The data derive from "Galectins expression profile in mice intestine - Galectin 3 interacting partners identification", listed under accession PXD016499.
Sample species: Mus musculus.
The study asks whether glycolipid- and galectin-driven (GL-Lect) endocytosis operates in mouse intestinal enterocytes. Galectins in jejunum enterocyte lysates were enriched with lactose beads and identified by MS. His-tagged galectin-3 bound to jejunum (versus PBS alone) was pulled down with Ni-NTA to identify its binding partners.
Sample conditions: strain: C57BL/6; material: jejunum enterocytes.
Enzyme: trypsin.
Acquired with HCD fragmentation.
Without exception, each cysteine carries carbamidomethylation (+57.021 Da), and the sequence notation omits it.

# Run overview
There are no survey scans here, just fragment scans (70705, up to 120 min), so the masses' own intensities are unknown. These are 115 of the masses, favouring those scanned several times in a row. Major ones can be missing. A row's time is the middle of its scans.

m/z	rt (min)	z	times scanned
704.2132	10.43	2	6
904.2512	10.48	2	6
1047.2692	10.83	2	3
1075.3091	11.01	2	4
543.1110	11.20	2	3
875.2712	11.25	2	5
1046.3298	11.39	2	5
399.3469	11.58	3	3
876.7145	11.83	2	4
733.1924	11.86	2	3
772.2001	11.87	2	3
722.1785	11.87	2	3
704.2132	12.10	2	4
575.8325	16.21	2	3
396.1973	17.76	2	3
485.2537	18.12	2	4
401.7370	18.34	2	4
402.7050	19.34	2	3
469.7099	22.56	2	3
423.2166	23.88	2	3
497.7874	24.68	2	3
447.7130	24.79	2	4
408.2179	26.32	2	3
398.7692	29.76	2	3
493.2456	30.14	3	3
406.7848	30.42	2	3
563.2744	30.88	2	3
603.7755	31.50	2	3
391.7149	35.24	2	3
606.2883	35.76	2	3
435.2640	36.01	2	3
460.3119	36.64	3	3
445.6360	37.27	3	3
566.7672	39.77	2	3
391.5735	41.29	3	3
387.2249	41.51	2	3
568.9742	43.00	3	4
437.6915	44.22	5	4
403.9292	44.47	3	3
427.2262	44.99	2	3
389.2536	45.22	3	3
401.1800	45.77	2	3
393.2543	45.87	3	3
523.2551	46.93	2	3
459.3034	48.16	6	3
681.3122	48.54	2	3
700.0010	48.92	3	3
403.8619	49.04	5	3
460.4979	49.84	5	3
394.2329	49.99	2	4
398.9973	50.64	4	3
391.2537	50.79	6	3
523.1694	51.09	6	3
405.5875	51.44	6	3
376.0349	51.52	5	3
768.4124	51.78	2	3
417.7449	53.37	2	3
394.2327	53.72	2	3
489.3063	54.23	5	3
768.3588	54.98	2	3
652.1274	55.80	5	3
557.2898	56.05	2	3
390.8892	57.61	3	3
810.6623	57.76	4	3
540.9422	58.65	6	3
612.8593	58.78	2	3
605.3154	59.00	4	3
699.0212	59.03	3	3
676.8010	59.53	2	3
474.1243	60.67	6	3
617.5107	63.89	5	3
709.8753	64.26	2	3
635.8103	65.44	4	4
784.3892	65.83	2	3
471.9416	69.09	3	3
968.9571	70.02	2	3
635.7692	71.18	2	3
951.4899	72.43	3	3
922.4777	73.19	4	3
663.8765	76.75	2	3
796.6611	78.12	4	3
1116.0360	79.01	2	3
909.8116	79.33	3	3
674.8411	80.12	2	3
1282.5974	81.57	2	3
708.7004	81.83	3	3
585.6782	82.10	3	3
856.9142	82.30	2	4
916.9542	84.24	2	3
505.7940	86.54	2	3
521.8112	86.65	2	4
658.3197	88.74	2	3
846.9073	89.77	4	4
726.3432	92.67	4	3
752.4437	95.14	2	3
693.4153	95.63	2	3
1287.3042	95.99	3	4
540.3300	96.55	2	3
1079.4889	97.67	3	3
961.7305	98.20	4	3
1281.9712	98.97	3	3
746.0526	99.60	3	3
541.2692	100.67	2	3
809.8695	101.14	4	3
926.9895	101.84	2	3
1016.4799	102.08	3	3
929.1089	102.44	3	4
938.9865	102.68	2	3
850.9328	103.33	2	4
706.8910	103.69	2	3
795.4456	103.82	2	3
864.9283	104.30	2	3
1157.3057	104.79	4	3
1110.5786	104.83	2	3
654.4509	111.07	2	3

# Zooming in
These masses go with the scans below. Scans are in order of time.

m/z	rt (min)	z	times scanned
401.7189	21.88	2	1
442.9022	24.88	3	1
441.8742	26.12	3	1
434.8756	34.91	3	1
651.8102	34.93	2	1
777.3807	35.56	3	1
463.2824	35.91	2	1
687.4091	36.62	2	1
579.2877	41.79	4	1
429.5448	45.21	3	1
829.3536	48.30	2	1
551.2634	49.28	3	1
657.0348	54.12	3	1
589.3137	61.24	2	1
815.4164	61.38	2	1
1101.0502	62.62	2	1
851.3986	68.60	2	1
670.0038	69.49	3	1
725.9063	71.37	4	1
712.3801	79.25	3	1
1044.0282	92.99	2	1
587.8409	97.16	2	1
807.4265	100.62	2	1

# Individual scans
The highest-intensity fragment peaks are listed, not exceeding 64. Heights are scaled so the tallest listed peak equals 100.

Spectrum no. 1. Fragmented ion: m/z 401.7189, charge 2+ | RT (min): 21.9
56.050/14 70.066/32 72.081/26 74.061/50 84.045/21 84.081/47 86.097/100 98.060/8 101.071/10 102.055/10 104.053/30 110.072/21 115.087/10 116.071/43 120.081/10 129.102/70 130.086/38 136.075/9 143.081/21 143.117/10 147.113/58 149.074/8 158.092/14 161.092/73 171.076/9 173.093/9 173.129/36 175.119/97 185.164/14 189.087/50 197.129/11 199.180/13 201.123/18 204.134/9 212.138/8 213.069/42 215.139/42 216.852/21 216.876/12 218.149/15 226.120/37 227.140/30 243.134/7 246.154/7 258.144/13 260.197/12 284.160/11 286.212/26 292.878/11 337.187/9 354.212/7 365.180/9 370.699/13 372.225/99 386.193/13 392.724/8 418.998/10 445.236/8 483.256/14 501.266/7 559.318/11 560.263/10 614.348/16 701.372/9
Candidate sequences:
1. TSLEPQK (confidence 99%)
Peak annotations:
147.113 → y1
372.225 → y3
501.266 → y4
614.348 → y5
189.087 → b2
129.102 → y1-H2O
130.086 → y1-NH3
258.144 → y2-NH3
354.212 → y3-H2O
483.256 → y4-H2O
171.076 → b2-H2O
284.160 → b3-H2O
74.061 → a1
161.092 → a2
70.066 → immonium P
84.045 → immonium E-H2O
84.081 → immonium K-NH3
86.097 → immonium L/I
101.071 → immonium Q
102.055 → immonium E

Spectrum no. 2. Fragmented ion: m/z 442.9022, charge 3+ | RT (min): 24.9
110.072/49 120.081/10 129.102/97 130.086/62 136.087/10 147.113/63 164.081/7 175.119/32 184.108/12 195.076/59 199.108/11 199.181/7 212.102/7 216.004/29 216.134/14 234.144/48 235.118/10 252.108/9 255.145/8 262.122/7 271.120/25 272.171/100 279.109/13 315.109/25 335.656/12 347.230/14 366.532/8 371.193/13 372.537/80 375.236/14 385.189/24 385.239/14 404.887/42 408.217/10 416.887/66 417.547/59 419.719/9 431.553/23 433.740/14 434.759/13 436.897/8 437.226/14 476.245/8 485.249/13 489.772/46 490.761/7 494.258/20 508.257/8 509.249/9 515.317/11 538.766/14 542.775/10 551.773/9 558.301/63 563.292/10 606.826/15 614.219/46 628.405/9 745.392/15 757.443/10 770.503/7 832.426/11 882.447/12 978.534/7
Candidate sequences:
1. NPHNDRFVLSK (confidence 99%)
Peak annotations:
147.113 → y1
234.144 → y2
347.230 → y3
375.236 → y6++
978.534 → y8
489.772 → y8++
558.301 → y9++
372.537 → y9+++
606.826 → y10++
404.887 → y10+++
212.102 → b2
129.102 → y1-H2O
130.086 → y1-NH3
216.134 → y2-H2O
195.076 → b2-NH3
538.766 → b9-NH3++
184.108 → a2
436.897 → precursor-H2O+++
437.226 → precursor-NH3+++
110.072 → immonium H
120.081 → immonium F

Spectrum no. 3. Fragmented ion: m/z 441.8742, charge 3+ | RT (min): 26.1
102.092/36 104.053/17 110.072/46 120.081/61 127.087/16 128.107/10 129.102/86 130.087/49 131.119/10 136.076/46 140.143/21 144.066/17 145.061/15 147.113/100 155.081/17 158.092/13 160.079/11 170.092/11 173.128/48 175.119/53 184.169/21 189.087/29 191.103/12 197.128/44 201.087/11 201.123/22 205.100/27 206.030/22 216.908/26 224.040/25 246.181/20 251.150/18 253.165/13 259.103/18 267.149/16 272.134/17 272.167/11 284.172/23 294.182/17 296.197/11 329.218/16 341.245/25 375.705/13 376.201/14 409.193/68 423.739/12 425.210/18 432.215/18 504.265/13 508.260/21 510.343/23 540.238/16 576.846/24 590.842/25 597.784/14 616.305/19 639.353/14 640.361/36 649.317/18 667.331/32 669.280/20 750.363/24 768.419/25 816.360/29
Candidate sequences:
1. RDHVFEDSYR (confidence 99%)
Peak annotations:
175.119 → y1
425.210 → y3
540.238 → y4
669.280 → y5
816.360 → y6
272.134 → b2
409.193 → b3
205.100 → b3++
508.260 → b4
158.092 → y1-NH3
110.072 → immonium H
120.081 → immonium F
136.076 → immonium Y

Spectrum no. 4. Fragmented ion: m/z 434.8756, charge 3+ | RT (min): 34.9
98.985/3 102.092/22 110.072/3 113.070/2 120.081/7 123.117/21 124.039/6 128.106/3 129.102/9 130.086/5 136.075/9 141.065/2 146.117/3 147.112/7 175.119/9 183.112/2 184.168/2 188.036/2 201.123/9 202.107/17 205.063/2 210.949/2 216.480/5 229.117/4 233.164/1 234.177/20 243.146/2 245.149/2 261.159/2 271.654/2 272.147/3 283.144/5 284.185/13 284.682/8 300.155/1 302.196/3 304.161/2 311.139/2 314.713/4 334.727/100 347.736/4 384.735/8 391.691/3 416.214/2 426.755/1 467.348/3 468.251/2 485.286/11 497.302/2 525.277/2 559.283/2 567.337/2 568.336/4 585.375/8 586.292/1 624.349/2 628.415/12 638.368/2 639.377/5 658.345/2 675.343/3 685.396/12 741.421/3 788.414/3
Candidate sequences:
1. GM(ox)YFLDQKER (confidence 90%)
Peak annotations:
175.119 → y1
304.161 → y2
675.343 → y5
468.251 → y7++
205.063 → b2
271.654 → y4-H2O++
272.147 → y4-NH3++
141.065 → b2-CH4SO
120.081 → immonium F
136.075 → immonium Y

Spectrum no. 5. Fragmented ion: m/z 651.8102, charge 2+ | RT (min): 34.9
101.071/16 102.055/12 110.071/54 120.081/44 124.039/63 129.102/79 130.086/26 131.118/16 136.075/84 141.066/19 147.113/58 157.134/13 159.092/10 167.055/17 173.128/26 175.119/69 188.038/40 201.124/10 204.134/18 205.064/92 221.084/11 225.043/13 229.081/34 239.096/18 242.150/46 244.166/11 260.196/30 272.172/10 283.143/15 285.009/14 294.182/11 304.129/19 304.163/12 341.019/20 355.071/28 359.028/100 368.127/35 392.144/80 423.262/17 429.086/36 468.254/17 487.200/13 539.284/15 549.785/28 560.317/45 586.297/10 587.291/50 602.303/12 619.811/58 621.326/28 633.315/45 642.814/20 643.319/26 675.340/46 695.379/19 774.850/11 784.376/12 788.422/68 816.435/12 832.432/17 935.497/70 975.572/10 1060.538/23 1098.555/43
The same neutral mass as scan 4, at another charge and at about the same time. The peaks in common include scan 4's b2, y1, y2, y5 and y7++.
Candidate sequences:
1. GM(ox)YFLDQKER (confidence 99%)
Peak annotations:
175.119 → y1
304.163 → y2
560.317 → y4
675.340 → y5
788.422 → y6
935.497 → y7
468.254 → y7++
1098.555 → y8
549.785 → y8++
205.064 → b2
368.127 → b3
141.066 → b2-CH4SO
304.129 → b3-CH4SO
619.811 → precursor-CH4SO++
642.814 → precursor-H2O++
101.071 → immonium Q
102.055 → immonium E
120.081 → immonium F
136.075 → immonium Y
643.319 → precursor-H2O++ isotope

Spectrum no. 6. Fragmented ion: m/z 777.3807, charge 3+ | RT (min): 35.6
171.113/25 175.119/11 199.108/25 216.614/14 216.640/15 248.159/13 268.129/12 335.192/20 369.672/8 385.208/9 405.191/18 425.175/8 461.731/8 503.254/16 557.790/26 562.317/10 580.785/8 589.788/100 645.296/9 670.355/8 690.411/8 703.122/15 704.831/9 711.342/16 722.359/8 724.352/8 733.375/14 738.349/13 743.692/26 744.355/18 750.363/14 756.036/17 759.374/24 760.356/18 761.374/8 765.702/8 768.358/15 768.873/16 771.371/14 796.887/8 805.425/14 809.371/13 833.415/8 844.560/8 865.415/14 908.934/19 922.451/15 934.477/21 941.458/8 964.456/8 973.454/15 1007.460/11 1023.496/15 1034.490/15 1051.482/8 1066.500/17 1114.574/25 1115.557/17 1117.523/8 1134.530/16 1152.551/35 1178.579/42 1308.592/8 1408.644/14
Candidate sequences:
1. TPSVESHALTEPM(ox)EDKNISTK (confidence 99%)
Peak annotations:
248.159 → y2
335.192 → y3
562.317 → y5
690.411 → y6
805.425 → y7
934.477 → y8
1178.579 → y10
589.788 → y10++
1408.644 → y12
704.831 → y12++
761.374 → y13++
796.887 → y14++
865.415 → y15++
908.934 → y16++
973.454 → y17++
1066.500 → y19++
711.342 → y19+++
743.692 → y20+++
199.108 → b2
385.208 → b4
738.349 → b7
369.672 → b7++
809.371 → b8
405.191 → b8++
922.451 → b9
461.731 → b9++
1023.496 → b10
1152.551 → b11
1114.574 → y10-CH4SO
557.790 → y10-CH4SO++
580.785 → y10-H2O++
645.296 → y11-H2O++
833.415 → y15-CH4SO++
941.458 → y17-CH4SO++
964.456 → y17-H2O++
268.129 → b3-H2O
503.254 → b10-H2O++
1134.530 → b11-H2O
171.113 → a2
756.036 → precursor-CH4SO+++
771.371 → precursor-H2O+++
425.175 → int(ESHA)

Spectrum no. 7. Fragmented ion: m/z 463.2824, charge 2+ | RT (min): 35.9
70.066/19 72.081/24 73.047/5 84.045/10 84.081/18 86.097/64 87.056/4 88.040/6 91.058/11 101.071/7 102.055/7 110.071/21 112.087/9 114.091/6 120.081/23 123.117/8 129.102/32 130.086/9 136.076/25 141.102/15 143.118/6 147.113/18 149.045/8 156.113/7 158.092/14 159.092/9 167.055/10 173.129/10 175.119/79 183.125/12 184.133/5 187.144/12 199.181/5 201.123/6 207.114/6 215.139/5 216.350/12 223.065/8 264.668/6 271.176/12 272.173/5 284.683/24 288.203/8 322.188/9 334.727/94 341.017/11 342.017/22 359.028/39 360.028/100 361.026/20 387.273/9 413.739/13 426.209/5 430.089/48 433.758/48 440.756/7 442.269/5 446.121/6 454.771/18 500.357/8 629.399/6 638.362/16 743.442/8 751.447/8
Candidate sequences:
1. (+26)-RNELVIR (confidence 80%)
2. another sequence or form (confidence 20%)
Peak annotations:
175.119 → y1
288.203 → y2
387.273 → y3
500.357 → y4
629.399 → y5
743.442 → y6
183.125 → b1
426.209 → b3
638.362 → b5
751.447 → b6
158.092 → y1-NH3
271.176 → y2-NH3
454.771 → precursor-NH3++
72.081 → immonium V
84.045 → immonium E-H2O
86.097 → immonium L/I
87.056 → immonium N
102.055 → immonium E
112.087 → immonium R-NH3

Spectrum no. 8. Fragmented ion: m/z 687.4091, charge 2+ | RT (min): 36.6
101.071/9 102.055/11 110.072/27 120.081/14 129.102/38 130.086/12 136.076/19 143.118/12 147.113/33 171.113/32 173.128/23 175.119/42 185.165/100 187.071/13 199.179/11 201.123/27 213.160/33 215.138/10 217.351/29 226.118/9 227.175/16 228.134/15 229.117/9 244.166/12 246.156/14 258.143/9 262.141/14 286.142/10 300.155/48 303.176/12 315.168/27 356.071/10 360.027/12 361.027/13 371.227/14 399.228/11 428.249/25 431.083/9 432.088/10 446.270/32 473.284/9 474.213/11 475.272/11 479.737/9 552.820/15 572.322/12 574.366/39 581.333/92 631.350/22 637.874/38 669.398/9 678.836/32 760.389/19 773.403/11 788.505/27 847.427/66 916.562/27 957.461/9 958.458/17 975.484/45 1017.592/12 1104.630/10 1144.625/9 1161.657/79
Candidate sequences:
1. VIGSTQTIKGITR (confidence 99%)
Peak annotations:
175.119 → y1
446.270 → y4
574.366 → y5
788.505 → y7
916.562 → y8
1017.592 → y9
1104.630 → y10
552.820 → y10++
1161.657 → y11
581.333 → y11++
637.874 → y12++
213.160 → b2
1144.625 → y11-NH3
572.322 → y11-H2O++
185.165 → a2
258.143 → int(IGS)
101.071 → immonium Q

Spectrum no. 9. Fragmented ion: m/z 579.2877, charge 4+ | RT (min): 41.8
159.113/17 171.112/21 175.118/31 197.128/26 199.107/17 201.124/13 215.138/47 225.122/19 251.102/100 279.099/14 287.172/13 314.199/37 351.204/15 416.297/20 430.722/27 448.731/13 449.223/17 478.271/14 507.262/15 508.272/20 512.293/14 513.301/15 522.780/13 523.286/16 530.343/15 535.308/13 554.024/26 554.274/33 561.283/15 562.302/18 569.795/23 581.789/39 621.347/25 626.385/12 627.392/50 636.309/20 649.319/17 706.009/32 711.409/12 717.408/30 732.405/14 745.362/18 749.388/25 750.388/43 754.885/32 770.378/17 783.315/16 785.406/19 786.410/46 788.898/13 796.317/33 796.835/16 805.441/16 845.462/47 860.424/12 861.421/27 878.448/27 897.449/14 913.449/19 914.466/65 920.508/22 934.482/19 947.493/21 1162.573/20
Relative to scan 6, this peptide measures about 16.00 Da lighter. Recurring here: scan 6's b2, y7 and y8. Shifted by that mass, divided by the ion's charge: that scan's y10 to 1162.573, y10++ to 581.789, y14++ to 788.898, y19+++ to 706.009.
Candidate sequences:
1. TPSVESHALTEPMEDKNISTK (confidence 90%)
Peak annotations:
805.441 → y7
934.482 → y8
1162.573 → y10
581.789 → y10++
788.898 → y14++
706.009 → y19+++
554.024 → y20++++
199.107 → b2
171.112 → a2
554.274 → y20++++ isotope

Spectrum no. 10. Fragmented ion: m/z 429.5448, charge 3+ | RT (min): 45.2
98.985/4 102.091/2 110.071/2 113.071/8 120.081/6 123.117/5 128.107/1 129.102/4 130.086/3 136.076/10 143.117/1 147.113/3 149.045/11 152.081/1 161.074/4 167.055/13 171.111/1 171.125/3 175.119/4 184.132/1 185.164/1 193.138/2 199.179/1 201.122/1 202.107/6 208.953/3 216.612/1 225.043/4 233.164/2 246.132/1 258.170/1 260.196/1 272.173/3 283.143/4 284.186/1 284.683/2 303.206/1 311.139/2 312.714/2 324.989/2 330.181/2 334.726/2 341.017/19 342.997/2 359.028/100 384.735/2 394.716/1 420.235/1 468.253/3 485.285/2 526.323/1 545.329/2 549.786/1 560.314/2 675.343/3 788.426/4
Relative to scan 4, this peptide measures about 15.99 Da lighter. Recurring here: that scan's y1, y5 and y7++.
Candidate sequences:
1. GMYFLDQKER (confidence 90%)
Peak annotations:
175.119 → y1
560.314 → y4
675.343 → y5
788.426 → y6
394.716 → y6++
468.253 → y7++
549.786 → y8++
161.074 → a2
120.081 → immonium F
136.076 → immonium Y

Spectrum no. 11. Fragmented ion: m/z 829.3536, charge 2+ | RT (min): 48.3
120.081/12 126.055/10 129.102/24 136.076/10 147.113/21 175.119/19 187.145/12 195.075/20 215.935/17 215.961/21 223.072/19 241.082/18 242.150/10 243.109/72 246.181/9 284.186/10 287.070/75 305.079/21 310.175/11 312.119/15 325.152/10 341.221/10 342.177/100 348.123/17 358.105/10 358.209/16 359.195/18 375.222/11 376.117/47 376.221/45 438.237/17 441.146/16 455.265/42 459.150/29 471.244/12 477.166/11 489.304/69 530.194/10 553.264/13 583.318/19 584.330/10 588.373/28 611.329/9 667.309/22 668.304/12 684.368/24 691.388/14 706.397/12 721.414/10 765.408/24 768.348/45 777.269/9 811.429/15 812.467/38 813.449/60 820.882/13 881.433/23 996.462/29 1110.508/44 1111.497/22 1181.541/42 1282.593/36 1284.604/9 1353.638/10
Candidate sequences:
1. (ac)-M(ox)DATANDITNDQYK (confidence 60%)
2. another sequence or form (confidence 40%)
Peak annotations:
147.113 → y1
310.175 → y2
438.237 → y3
553.264 → y4
667.309 → y5
768.348 → y6
881.433 → y7
996.462 → y8
1110.508 → y9
1181.541 → y10
1282.593 → y11
1353.638 → y12
305.079 → b2
376.117 → b3
477.166 → b4
777.269 → b7
129.102 → y1-H2O
668.304 → y12-H2O++
241.082 → b2-CH4SO
287.070 → b2-H2O
312.119 → b3-CH4SO
358.105 → b3-H2O
459.150 → b4-H2O
530.194 → b5-H2O
348.123 → a3
136.076 → immonium Y

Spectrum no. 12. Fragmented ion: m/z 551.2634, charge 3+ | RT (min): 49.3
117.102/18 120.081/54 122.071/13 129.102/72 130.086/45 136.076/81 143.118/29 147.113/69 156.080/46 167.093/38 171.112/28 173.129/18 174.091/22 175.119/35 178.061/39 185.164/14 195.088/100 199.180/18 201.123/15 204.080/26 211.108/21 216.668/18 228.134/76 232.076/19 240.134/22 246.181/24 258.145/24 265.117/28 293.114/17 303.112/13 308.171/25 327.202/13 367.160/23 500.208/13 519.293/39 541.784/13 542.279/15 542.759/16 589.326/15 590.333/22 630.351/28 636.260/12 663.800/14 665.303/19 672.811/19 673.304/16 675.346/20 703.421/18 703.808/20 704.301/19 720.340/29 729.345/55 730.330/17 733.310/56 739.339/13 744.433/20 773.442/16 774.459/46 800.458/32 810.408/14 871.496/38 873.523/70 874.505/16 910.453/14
Candidate sequences:
1. GHILVDEFQNTNVK and a calcium ion in place of two protons (+37.947 Da), position not fixed by the fragments (confidence 40%)
2. another sequence or form (confidence 60%)
Peak annotations:
147.113 → y1
246.181 → y2
672.811 → y11++
729.345 → y12++
195.088 → b2
308.171 → b3
673.304 → b6
703.808 → b12++
129.102 → y1-H2O
130.086 → y1-NH3
663.800 → y11-H2O++
720.340 → y12-H2O++
167.093 → a2
120.081 → immonium F

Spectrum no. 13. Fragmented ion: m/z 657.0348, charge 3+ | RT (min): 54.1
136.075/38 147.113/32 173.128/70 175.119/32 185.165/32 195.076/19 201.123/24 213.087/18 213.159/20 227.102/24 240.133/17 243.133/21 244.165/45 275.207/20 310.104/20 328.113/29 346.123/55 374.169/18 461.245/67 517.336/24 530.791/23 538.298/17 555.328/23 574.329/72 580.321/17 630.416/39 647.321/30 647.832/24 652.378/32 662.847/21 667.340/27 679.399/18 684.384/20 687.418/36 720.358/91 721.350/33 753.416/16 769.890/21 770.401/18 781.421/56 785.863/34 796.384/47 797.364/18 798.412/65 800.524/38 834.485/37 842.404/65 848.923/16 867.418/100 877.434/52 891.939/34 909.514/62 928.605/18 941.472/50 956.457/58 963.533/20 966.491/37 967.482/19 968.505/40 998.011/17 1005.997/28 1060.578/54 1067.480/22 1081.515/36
Candidate sequences:
1. RPGEIVEKPEFILGGATR (confidence 99%)
Peak annotations:
175.119 → y1
461.245 → y5
574.329 → y6
687.418 → y7
834.485 → y8
963.533 → y9
1060.578 → y10
530.791 → y10++
652.378 → b6
781.421 → b7
909.514 → b8
374.169 → int(PEF)

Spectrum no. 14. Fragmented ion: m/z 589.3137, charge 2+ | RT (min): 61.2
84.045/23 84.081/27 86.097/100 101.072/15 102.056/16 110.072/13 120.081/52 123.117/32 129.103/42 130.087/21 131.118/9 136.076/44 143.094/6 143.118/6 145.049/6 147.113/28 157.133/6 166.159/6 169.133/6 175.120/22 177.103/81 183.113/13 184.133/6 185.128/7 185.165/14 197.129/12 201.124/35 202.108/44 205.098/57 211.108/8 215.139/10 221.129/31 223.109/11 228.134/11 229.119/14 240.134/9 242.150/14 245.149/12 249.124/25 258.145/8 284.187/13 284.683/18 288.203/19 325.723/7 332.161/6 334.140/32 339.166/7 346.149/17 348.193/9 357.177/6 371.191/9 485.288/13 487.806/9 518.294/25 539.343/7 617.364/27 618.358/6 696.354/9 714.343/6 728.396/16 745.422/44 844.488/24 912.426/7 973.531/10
Candidate sequences:
1. GFEVQVTELR (confidence 99%)
Peak annotations:
175.120 → y1
288.203 → y2
518.294 → y4
617.364 → y5
745.422 → y6
844.488 → y7
973.531 → y8
205.098 → b2
334.140 → b3
728.396 → y6-NH3
177.103 → a2
183.113 → int(VT-H2O)
201.124 → int(VT)
211.108 → int(EV-H2O)
228.134 → int(VQ)
229.119 → int(EV)
339.166 → int(EVQ-H2O)
357.177 → int(EVQ)
84.045 → immonium E-H2O
86.097 → immonium L/I
101.072 → immonium Q
102.056 → immonium E
120.081 → immonium F

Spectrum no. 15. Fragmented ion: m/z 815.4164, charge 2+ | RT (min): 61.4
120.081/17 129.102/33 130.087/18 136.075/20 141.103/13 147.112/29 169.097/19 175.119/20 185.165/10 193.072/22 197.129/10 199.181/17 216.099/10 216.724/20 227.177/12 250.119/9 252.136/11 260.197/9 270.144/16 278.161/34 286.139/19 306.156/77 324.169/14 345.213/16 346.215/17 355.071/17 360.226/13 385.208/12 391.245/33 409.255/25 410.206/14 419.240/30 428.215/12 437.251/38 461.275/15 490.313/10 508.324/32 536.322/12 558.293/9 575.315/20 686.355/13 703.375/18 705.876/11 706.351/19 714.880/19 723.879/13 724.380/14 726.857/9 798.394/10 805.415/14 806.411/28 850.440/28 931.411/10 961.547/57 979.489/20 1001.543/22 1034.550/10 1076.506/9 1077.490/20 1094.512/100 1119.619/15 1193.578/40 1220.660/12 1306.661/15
Candidate sequences:
1. GH(ox)ILVDEFQNTNVK (confidence 70%)
2. another sequence or form (confidence 30%)
Peak annotations:
147.112 → y1
360.226 → y3
461.275 → y4
575.315 → y5
703.375 → y6
850.440 → y7
979.489 → y8
1094.512 → y9
1193.578 → y10
1306.661 → y11
324.169 → b3
437.251 → b4
536.322 → b5
129.102 → y1-H2O
130.087 → y1-NH3
558.293 → y5-NH3
686.355 → y6-NH3
1076.506 → y9-H2O
1077.490 → y9-NH3
193.072 → b2-H2O
306.156 → b3-H2O
419.240 → b4-H2O
409.255 → a4
508.324 → a5
806.411 → precursor-H2O++
199.181 → int(IL-CO)
216.099 → int(NT)
227.177 → int(IL)
120.081 → immonium F

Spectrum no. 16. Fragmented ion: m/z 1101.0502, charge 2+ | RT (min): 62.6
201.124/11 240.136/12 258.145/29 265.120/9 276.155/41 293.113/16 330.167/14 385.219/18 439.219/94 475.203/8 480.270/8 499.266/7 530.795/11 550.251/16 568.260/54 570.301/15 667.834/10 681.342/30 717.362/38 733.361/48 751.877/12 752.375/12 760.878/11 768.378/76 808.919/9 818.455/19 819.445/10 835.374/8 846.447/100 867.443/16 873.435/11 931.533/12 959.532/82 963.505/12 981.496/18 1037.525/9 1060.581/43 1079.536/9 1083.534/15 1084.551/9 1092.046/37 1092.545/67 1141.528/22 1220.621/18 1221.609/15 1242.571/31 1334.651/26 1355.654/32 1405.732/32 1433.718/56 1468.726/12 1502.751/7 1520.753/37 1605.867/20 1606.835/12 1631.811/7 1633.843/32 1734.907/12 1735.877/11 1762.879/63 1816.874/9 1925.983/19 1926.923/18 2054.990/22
Candidate sequences:
1. RVENAYILTCNVSLEYEK (confidence 99%)
Peak annotations:
276.155 → y2
439.219 → y3
568.260 → y4
681.342 → y5
768.378 → y6
867.443 → y7
981.496 → y8
1141.528 → y9
1242.571 → y10
1355.654 → y11
1468.726 → y12
1631.811 → y13
1816.874 → y15
385.219 → b3
499.266 → b4
570.301 → b5
733.361 → b6
846.447 → b7
959.532 → b8
1060.581 → b9
530.795 → b9++
1220.621 → b10
1334.651 → b11
667.834 → b11++
1433.718 → b12
717.362 → b12++
1520.753 → b13
760.878 → b13++
1633.843 → b14
1762.879 → b15
2054.990 → b17
258.145 → y2-H2O
550.251 → y4-H2O
1502.751 → b13-H2O
751.877 → b13-H2O++
752.375 → b13-NH3++
808.919 → b14-NH3++
873.435 → b15-NH3++
818.455 → a7
931.533 → a8
1405.732 → a12
1092.046 → precursor-H2O++
1092.545 → precursor-NH3++
201.124 → int(SL)
265.120 → int(EY-CO)
293.113 → int(EY)
330.167 → int(SLE)

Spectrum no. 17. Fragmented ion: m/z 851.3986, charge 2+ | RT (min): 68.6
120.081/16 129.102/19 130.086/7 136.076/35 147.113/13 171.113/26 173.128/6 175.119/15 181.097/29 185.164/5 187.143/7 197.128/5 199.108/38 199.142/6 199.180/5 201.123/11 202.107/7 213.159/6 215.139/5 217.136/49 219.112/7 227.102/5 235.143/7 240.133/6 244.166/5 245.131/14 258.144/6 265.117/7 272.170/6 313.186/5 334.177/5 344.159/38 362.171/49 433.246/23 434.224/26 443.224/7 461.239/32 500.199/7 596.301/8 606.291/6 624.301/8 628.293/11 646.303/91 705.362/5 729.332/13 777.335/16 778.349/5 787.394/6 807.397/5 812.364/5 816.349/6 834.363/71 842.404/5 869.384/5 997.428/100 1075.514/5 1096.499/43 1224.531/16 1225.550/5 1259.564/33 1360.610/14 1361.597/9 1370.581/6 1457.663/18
Candidate sequences:
1. MLPTYVYGMPDGTEK (confidence 99%)
Peak annotations:
147.113 → y1
434.224 → y4
646.303 → y6
777.335 → y7
834.363 → y8
997.428 → y9
1096.499 → y10
1259.564 → y11
1360.610 → y12
1457.663 → y13
729.332 → y13++
245.131 → b2
606.291 → b5
705.362 → b6
129.102 → y1-H2O
130.086 → y1-NH3
258.144 → y2-H2O
628.293 → y6-H2O
816.349 → y8-H2O
217.136 → a2
171.113 → int(PT-CO)
181.097 → int(PT-H2O)
199.108 → int(PT)
265.117 → int(TY)
344.159 → int(PTY-H2O)
362.171 → int(PTY)
461.239 → int(PTYV)
500.199 → int(PDGTE)
624.301 → int(PTYVY)
136.076 → immonium Y

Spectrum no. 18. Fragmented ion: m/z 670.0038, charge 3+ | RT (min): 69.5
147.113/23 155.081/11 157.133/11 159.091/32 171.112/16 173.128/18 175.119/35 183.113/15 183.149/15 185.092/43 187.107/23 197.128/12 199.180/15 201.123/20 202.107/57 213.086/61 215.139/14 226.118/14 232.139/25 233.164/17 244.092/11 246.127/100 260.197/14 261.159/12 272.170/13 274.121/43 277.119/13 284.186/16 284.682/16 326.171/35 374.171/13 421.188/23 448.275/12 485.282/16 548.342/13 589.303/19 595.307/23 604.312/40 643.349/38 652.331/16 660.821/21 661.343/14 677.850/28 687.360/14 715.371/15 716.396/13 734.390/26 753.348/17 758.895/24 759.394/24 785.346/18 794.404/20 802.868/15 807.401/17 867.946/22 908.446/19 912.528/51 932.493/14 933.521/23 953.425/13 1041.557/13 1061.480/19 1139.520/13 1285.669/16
Candidate sequences:
1. CLFASGSPFEPVKLQDGR (confidence 99%)
Peak annotations:
175.119 → y1
232.139 → y2
716.396 → y6
912.528 → y8
1041.557 → y9
1285.669 → y11
643.349 → y11++
715.371 → y13++
758.895 → y14++
794.404 → y15++
867.946 → y16++
274.121 → b2
421.188 → b3
677.850 → y12-H2O++
908.446 → b17-H2O++
246.127 → a2
326.171 → int(EPV)
374.171 → int(PFE)
759.394 → y14++ isotope

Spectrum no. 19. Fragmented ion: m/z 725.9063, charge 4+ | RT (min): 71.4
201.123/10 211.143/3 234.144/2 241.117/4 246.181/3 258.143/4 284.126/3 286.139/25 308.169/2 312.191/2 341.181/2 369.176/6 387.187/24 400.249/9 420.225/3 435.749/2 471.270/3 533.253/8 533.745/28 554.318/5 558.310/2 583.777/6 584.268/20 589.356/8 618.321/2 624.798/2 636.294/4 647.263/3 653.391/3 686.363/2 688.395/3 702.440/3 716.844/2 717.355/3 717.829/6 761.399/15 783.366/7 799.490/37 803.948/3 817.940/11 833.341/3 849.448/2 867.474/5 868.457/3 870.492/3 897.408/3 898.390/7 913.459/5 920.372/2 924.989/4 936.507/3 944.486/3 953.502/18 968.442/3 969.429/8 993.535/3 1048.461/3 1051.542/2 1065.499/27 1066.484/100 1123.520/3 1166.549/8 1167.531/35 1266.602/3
Candidate sequences:
1. AVHHLQLAALDSHGAIVDGPVPITIEVK (confidence 99%)
Peak annotations:
246.181 → y2
589.356 → y5
702.440 → y6
799.490 → y7
400.249 → y7++
308.169 → b3
558.310 → b5
686.363 → b6
870.492 → b8
435.749 → b8++
471.270 → b9++
761.399 → b15++
817.940 → b16++
867.474 → b17++
924.989 → b18++
953.502 → b19++
717.355 → b14-NH3++
944.486 → b19-H2O++
312.191 → int(PIT)
369.176 → int(VDGP)
387.187 → int(ALDS)
554.318 → int(PITIE)

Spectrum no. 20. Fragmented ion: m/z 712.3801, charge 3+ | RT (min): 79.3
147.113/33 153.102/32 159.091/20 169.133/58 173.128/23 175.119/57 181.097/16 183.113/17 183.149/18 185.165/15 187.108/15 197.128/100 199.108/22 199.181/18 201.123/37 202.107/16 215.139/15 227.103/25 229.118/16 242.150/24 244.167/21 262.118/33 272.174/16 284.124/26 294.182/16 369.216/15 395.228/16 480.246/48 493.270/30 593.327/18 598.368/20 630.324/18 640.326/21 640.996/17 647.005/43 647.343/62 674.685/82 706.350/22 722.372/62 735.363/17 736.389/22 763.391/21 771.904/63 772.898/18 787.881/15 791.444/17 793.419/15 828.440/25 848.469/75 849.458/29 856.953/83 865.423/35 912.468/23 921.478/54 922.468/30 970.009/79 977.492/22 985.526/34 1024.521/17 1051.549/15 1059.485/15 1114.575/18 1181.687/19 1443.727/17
Candidate sequences:
1. (+26)-IGPEGLVTEVEHGGFLGNRK (confidence 85%)
2. another sequence or form (confidence 15%)
Peak annotations:
147.113 → y1
791.444 → y7
848.469 → y8
985.526 → y9
493.270 → y9++
1114.575 → y10
1443.727 → y13
722.372 → y13++
771.904 → y14++
828.440 → y15++
856.953 → y16++
921.478 → y17++
970.009 → y18++
647.005 → y18+++
197.128 → b2
294.182 → b3
480.246 → b5
593.327 → b6
763.391 → y14-NH3++
912.468 → y17-H2O++
169.133 → a2
173.128 → int(VT-CO)
183.113 → int(VT-H2O)
199.108 → int(PE-CO)
201.123 → int(VT)
227.103 → int(PE)
229.118 → int(EV)
262.118 → int(GGF)
284.124 → int(GPE)
647.343 → y18+++ isotope

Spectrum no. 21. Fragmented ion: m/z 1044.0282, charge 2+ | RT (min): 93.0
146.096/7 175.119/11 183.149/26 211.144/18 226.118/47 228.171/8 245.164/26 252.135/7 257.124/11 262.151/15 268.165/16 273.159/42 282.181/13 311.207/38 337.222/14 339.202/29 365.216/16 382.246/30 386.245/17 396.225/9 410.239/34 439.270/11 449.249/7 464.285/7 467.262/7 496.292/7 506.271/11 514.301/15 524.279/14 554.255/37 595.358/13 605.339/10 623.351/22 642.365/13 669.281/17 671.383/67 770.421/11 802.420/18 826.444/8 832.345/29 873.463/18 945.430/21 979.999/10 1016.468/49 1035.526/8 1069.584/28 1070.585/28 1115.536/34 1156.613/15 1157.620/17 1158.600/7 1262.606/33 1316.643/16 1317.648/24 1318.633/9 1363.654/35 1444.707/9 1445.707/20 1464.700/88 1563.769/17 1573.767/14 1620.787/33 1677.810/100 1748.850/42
Candidate sequences:
1. AGPLAGGVTTFVALYDYESR (confidence 99%)
Peak annotations:
175.119 → y1
262.151 → y2
554.255 → y4
669.281 → y5
832.345 → y6
945.430 → y7
1016.468 → y8
1115.536 → y9
1262.606 → y10
1363.654 → y11
1464.700 → y12
1563.769 → y13
1620.787 → y14
1677.810 → y15
1748.850 → y16
979.999 → y18++
226.118 → b3
339.202 → b4
410.239 → b5
467.262 → b6
524.279 → b7
623.351 → b8
449.249 → b6-H2O
506.271 → b7-H2O
605.339 → b8-H2O
311.207 → a4
382.246 → a5
439.270 → a6
595.358 → a8
183.149 → int(PL-CO)
211.144 → int(PL)
268.165 → int(GPL)
282.181 → int(PLA)
396.225 → int(PLAGG)

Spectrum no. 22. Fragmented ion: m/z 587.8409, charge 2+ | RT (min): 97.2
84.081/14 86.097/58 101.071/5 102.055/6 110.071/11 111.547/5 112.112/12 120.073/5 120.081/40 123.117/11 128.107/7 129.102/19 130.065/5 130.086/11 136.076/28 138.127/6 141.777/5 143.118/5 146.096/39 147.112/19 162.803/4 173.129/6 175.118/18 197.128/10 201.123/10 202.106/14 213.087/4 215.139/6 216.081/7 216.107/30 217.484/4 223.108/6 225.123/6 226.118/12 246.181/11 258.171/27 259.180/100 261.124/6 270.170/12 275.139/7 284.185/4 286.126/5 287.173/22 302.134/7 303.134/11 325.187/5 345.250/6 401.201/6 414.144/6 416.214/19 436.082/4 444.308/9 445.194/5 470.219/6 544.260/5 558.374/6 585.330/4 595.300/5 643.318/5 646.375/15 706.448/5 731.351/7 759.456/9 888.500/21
Candidate sequences:
1. (+26)-LFEISDVVVK (confidence 85%)
2. another sequence or form (confidence 15%)
Peak annotations:
147.112 → y1
246.181 → y2
345.250 → y3
646.375 → y6
759.456 → y7
888.500 → y8
287.173 → b2
416.214 → b3
731.351 → b6
129.102 → y1-H2O
130.086 → y1-NH3
112.112 → a1
259.180 → a2
173.129 → int(IS-CO)
201.123 → int(IS)
302.134 → int(SDV)
401.201 → int(SDVV)
445.194 → int(EISD)
84.081 → immonium K-NH3
86.097 → immonium L/I
102.055 → immonium E
120.081 → immonium F

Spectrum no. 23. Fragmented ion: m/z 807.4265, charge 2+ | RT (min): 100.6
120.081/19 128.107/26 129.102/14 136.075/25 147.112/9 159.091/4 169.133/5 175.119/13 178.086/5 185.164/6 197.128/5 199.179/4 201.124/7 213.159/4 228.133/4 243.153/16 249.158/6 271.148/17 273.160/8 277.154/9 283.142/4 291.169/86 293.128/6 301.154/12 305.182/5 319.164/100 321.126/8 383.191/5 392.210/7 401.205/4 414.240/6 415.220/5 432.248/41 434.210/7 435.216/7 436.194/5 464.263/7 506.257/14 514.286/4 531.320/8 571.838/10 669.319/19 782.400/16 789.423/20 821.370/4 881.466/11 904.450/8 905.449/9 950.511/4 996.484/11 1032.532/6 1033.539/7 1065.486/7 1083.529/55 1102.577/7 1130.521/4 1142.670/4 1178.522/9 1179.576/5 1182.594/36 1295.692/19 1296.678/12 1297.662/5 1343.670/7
Candidate sequences:
1. (ac)-LYLVSDVLYNSSAK (confidence 60%)
2. another sequence or form (confidence 40%)
Peak annotations:
147.112 → y1
305.182 → y3
392.210 → y4
506.257 → y5
669.319 → y6
782.400 → y7
881.466 → y8
996.484 → y9
1083.529 → y10
1182.594 → y11
1295.692 → y12
319.164 → b2
432.248 → b3
531.320 → b4
129.102 → y1-H2O
201.124 → y2-NH3
383.191 → y7-NH3++
301.154 → b2-H2O
414.240 → b3-H2O
128.107 → a1
291.169 → a2
185.164 → int(LV-CO)
213.159 → int(LV)
249.158 → int(YL-CO)
277.154 → int(YL)
415.220 → int(LVSD)
136.075 → immonium Y

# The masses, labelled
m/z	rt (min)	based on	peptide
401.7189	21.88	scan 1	TSLEPQK
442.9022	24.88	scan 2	NPHNDRFVLSK
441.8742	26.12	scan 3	RDHVFEDSYR
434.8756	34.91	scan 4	GM(ox)YFLDQKER
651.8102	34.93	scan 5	GM(ox)YFLDQKER
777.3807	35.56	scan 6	TPSVESHALTEPM(ox)EDKNISTK
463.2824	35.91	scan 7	(+26)-RNELVIR (uncertain)
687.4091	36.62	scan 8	VIGSTQTIKGITR
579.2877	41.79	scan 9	TPSVESHALTEPMEDKNISTK
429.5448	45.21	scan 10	GMYFLDQKER
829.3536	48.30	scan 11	(ac)-M(ox)DATANDITNDQYK (uncertain)
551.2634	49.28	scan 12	GHILVDEFQNTNVK with a calcium ion in place of two protons (+37.947 Da); the site is not settled (only a guess)
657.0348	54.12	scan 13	RPGEIVEKPEFILGGATR
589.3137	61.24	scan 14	GFEVQVTELR
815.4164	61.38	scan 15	GH(ox)ILVDEFQNTNVK (uncertain)
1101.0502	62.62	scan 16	RVENAYILTCNVSLEYEK
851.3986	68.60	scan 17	MLPTYVYGMPDGTEK
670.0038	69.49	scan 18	CLFASGSPFEPVKLQDGR
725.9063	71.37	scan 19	AVHHLQLAALDSHGAIVDGPVPITIEVK
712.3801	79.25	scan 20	(+26)-IGPEGLVTEVEHGGFLGNRK
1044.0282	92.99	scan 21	AGPLAGGVTTFVALYDYESR
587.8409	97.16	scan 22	(+26)-LFEISDVVVK
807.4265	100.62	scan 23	(ac)-LYLVSDVLYNSSAK (uncertain)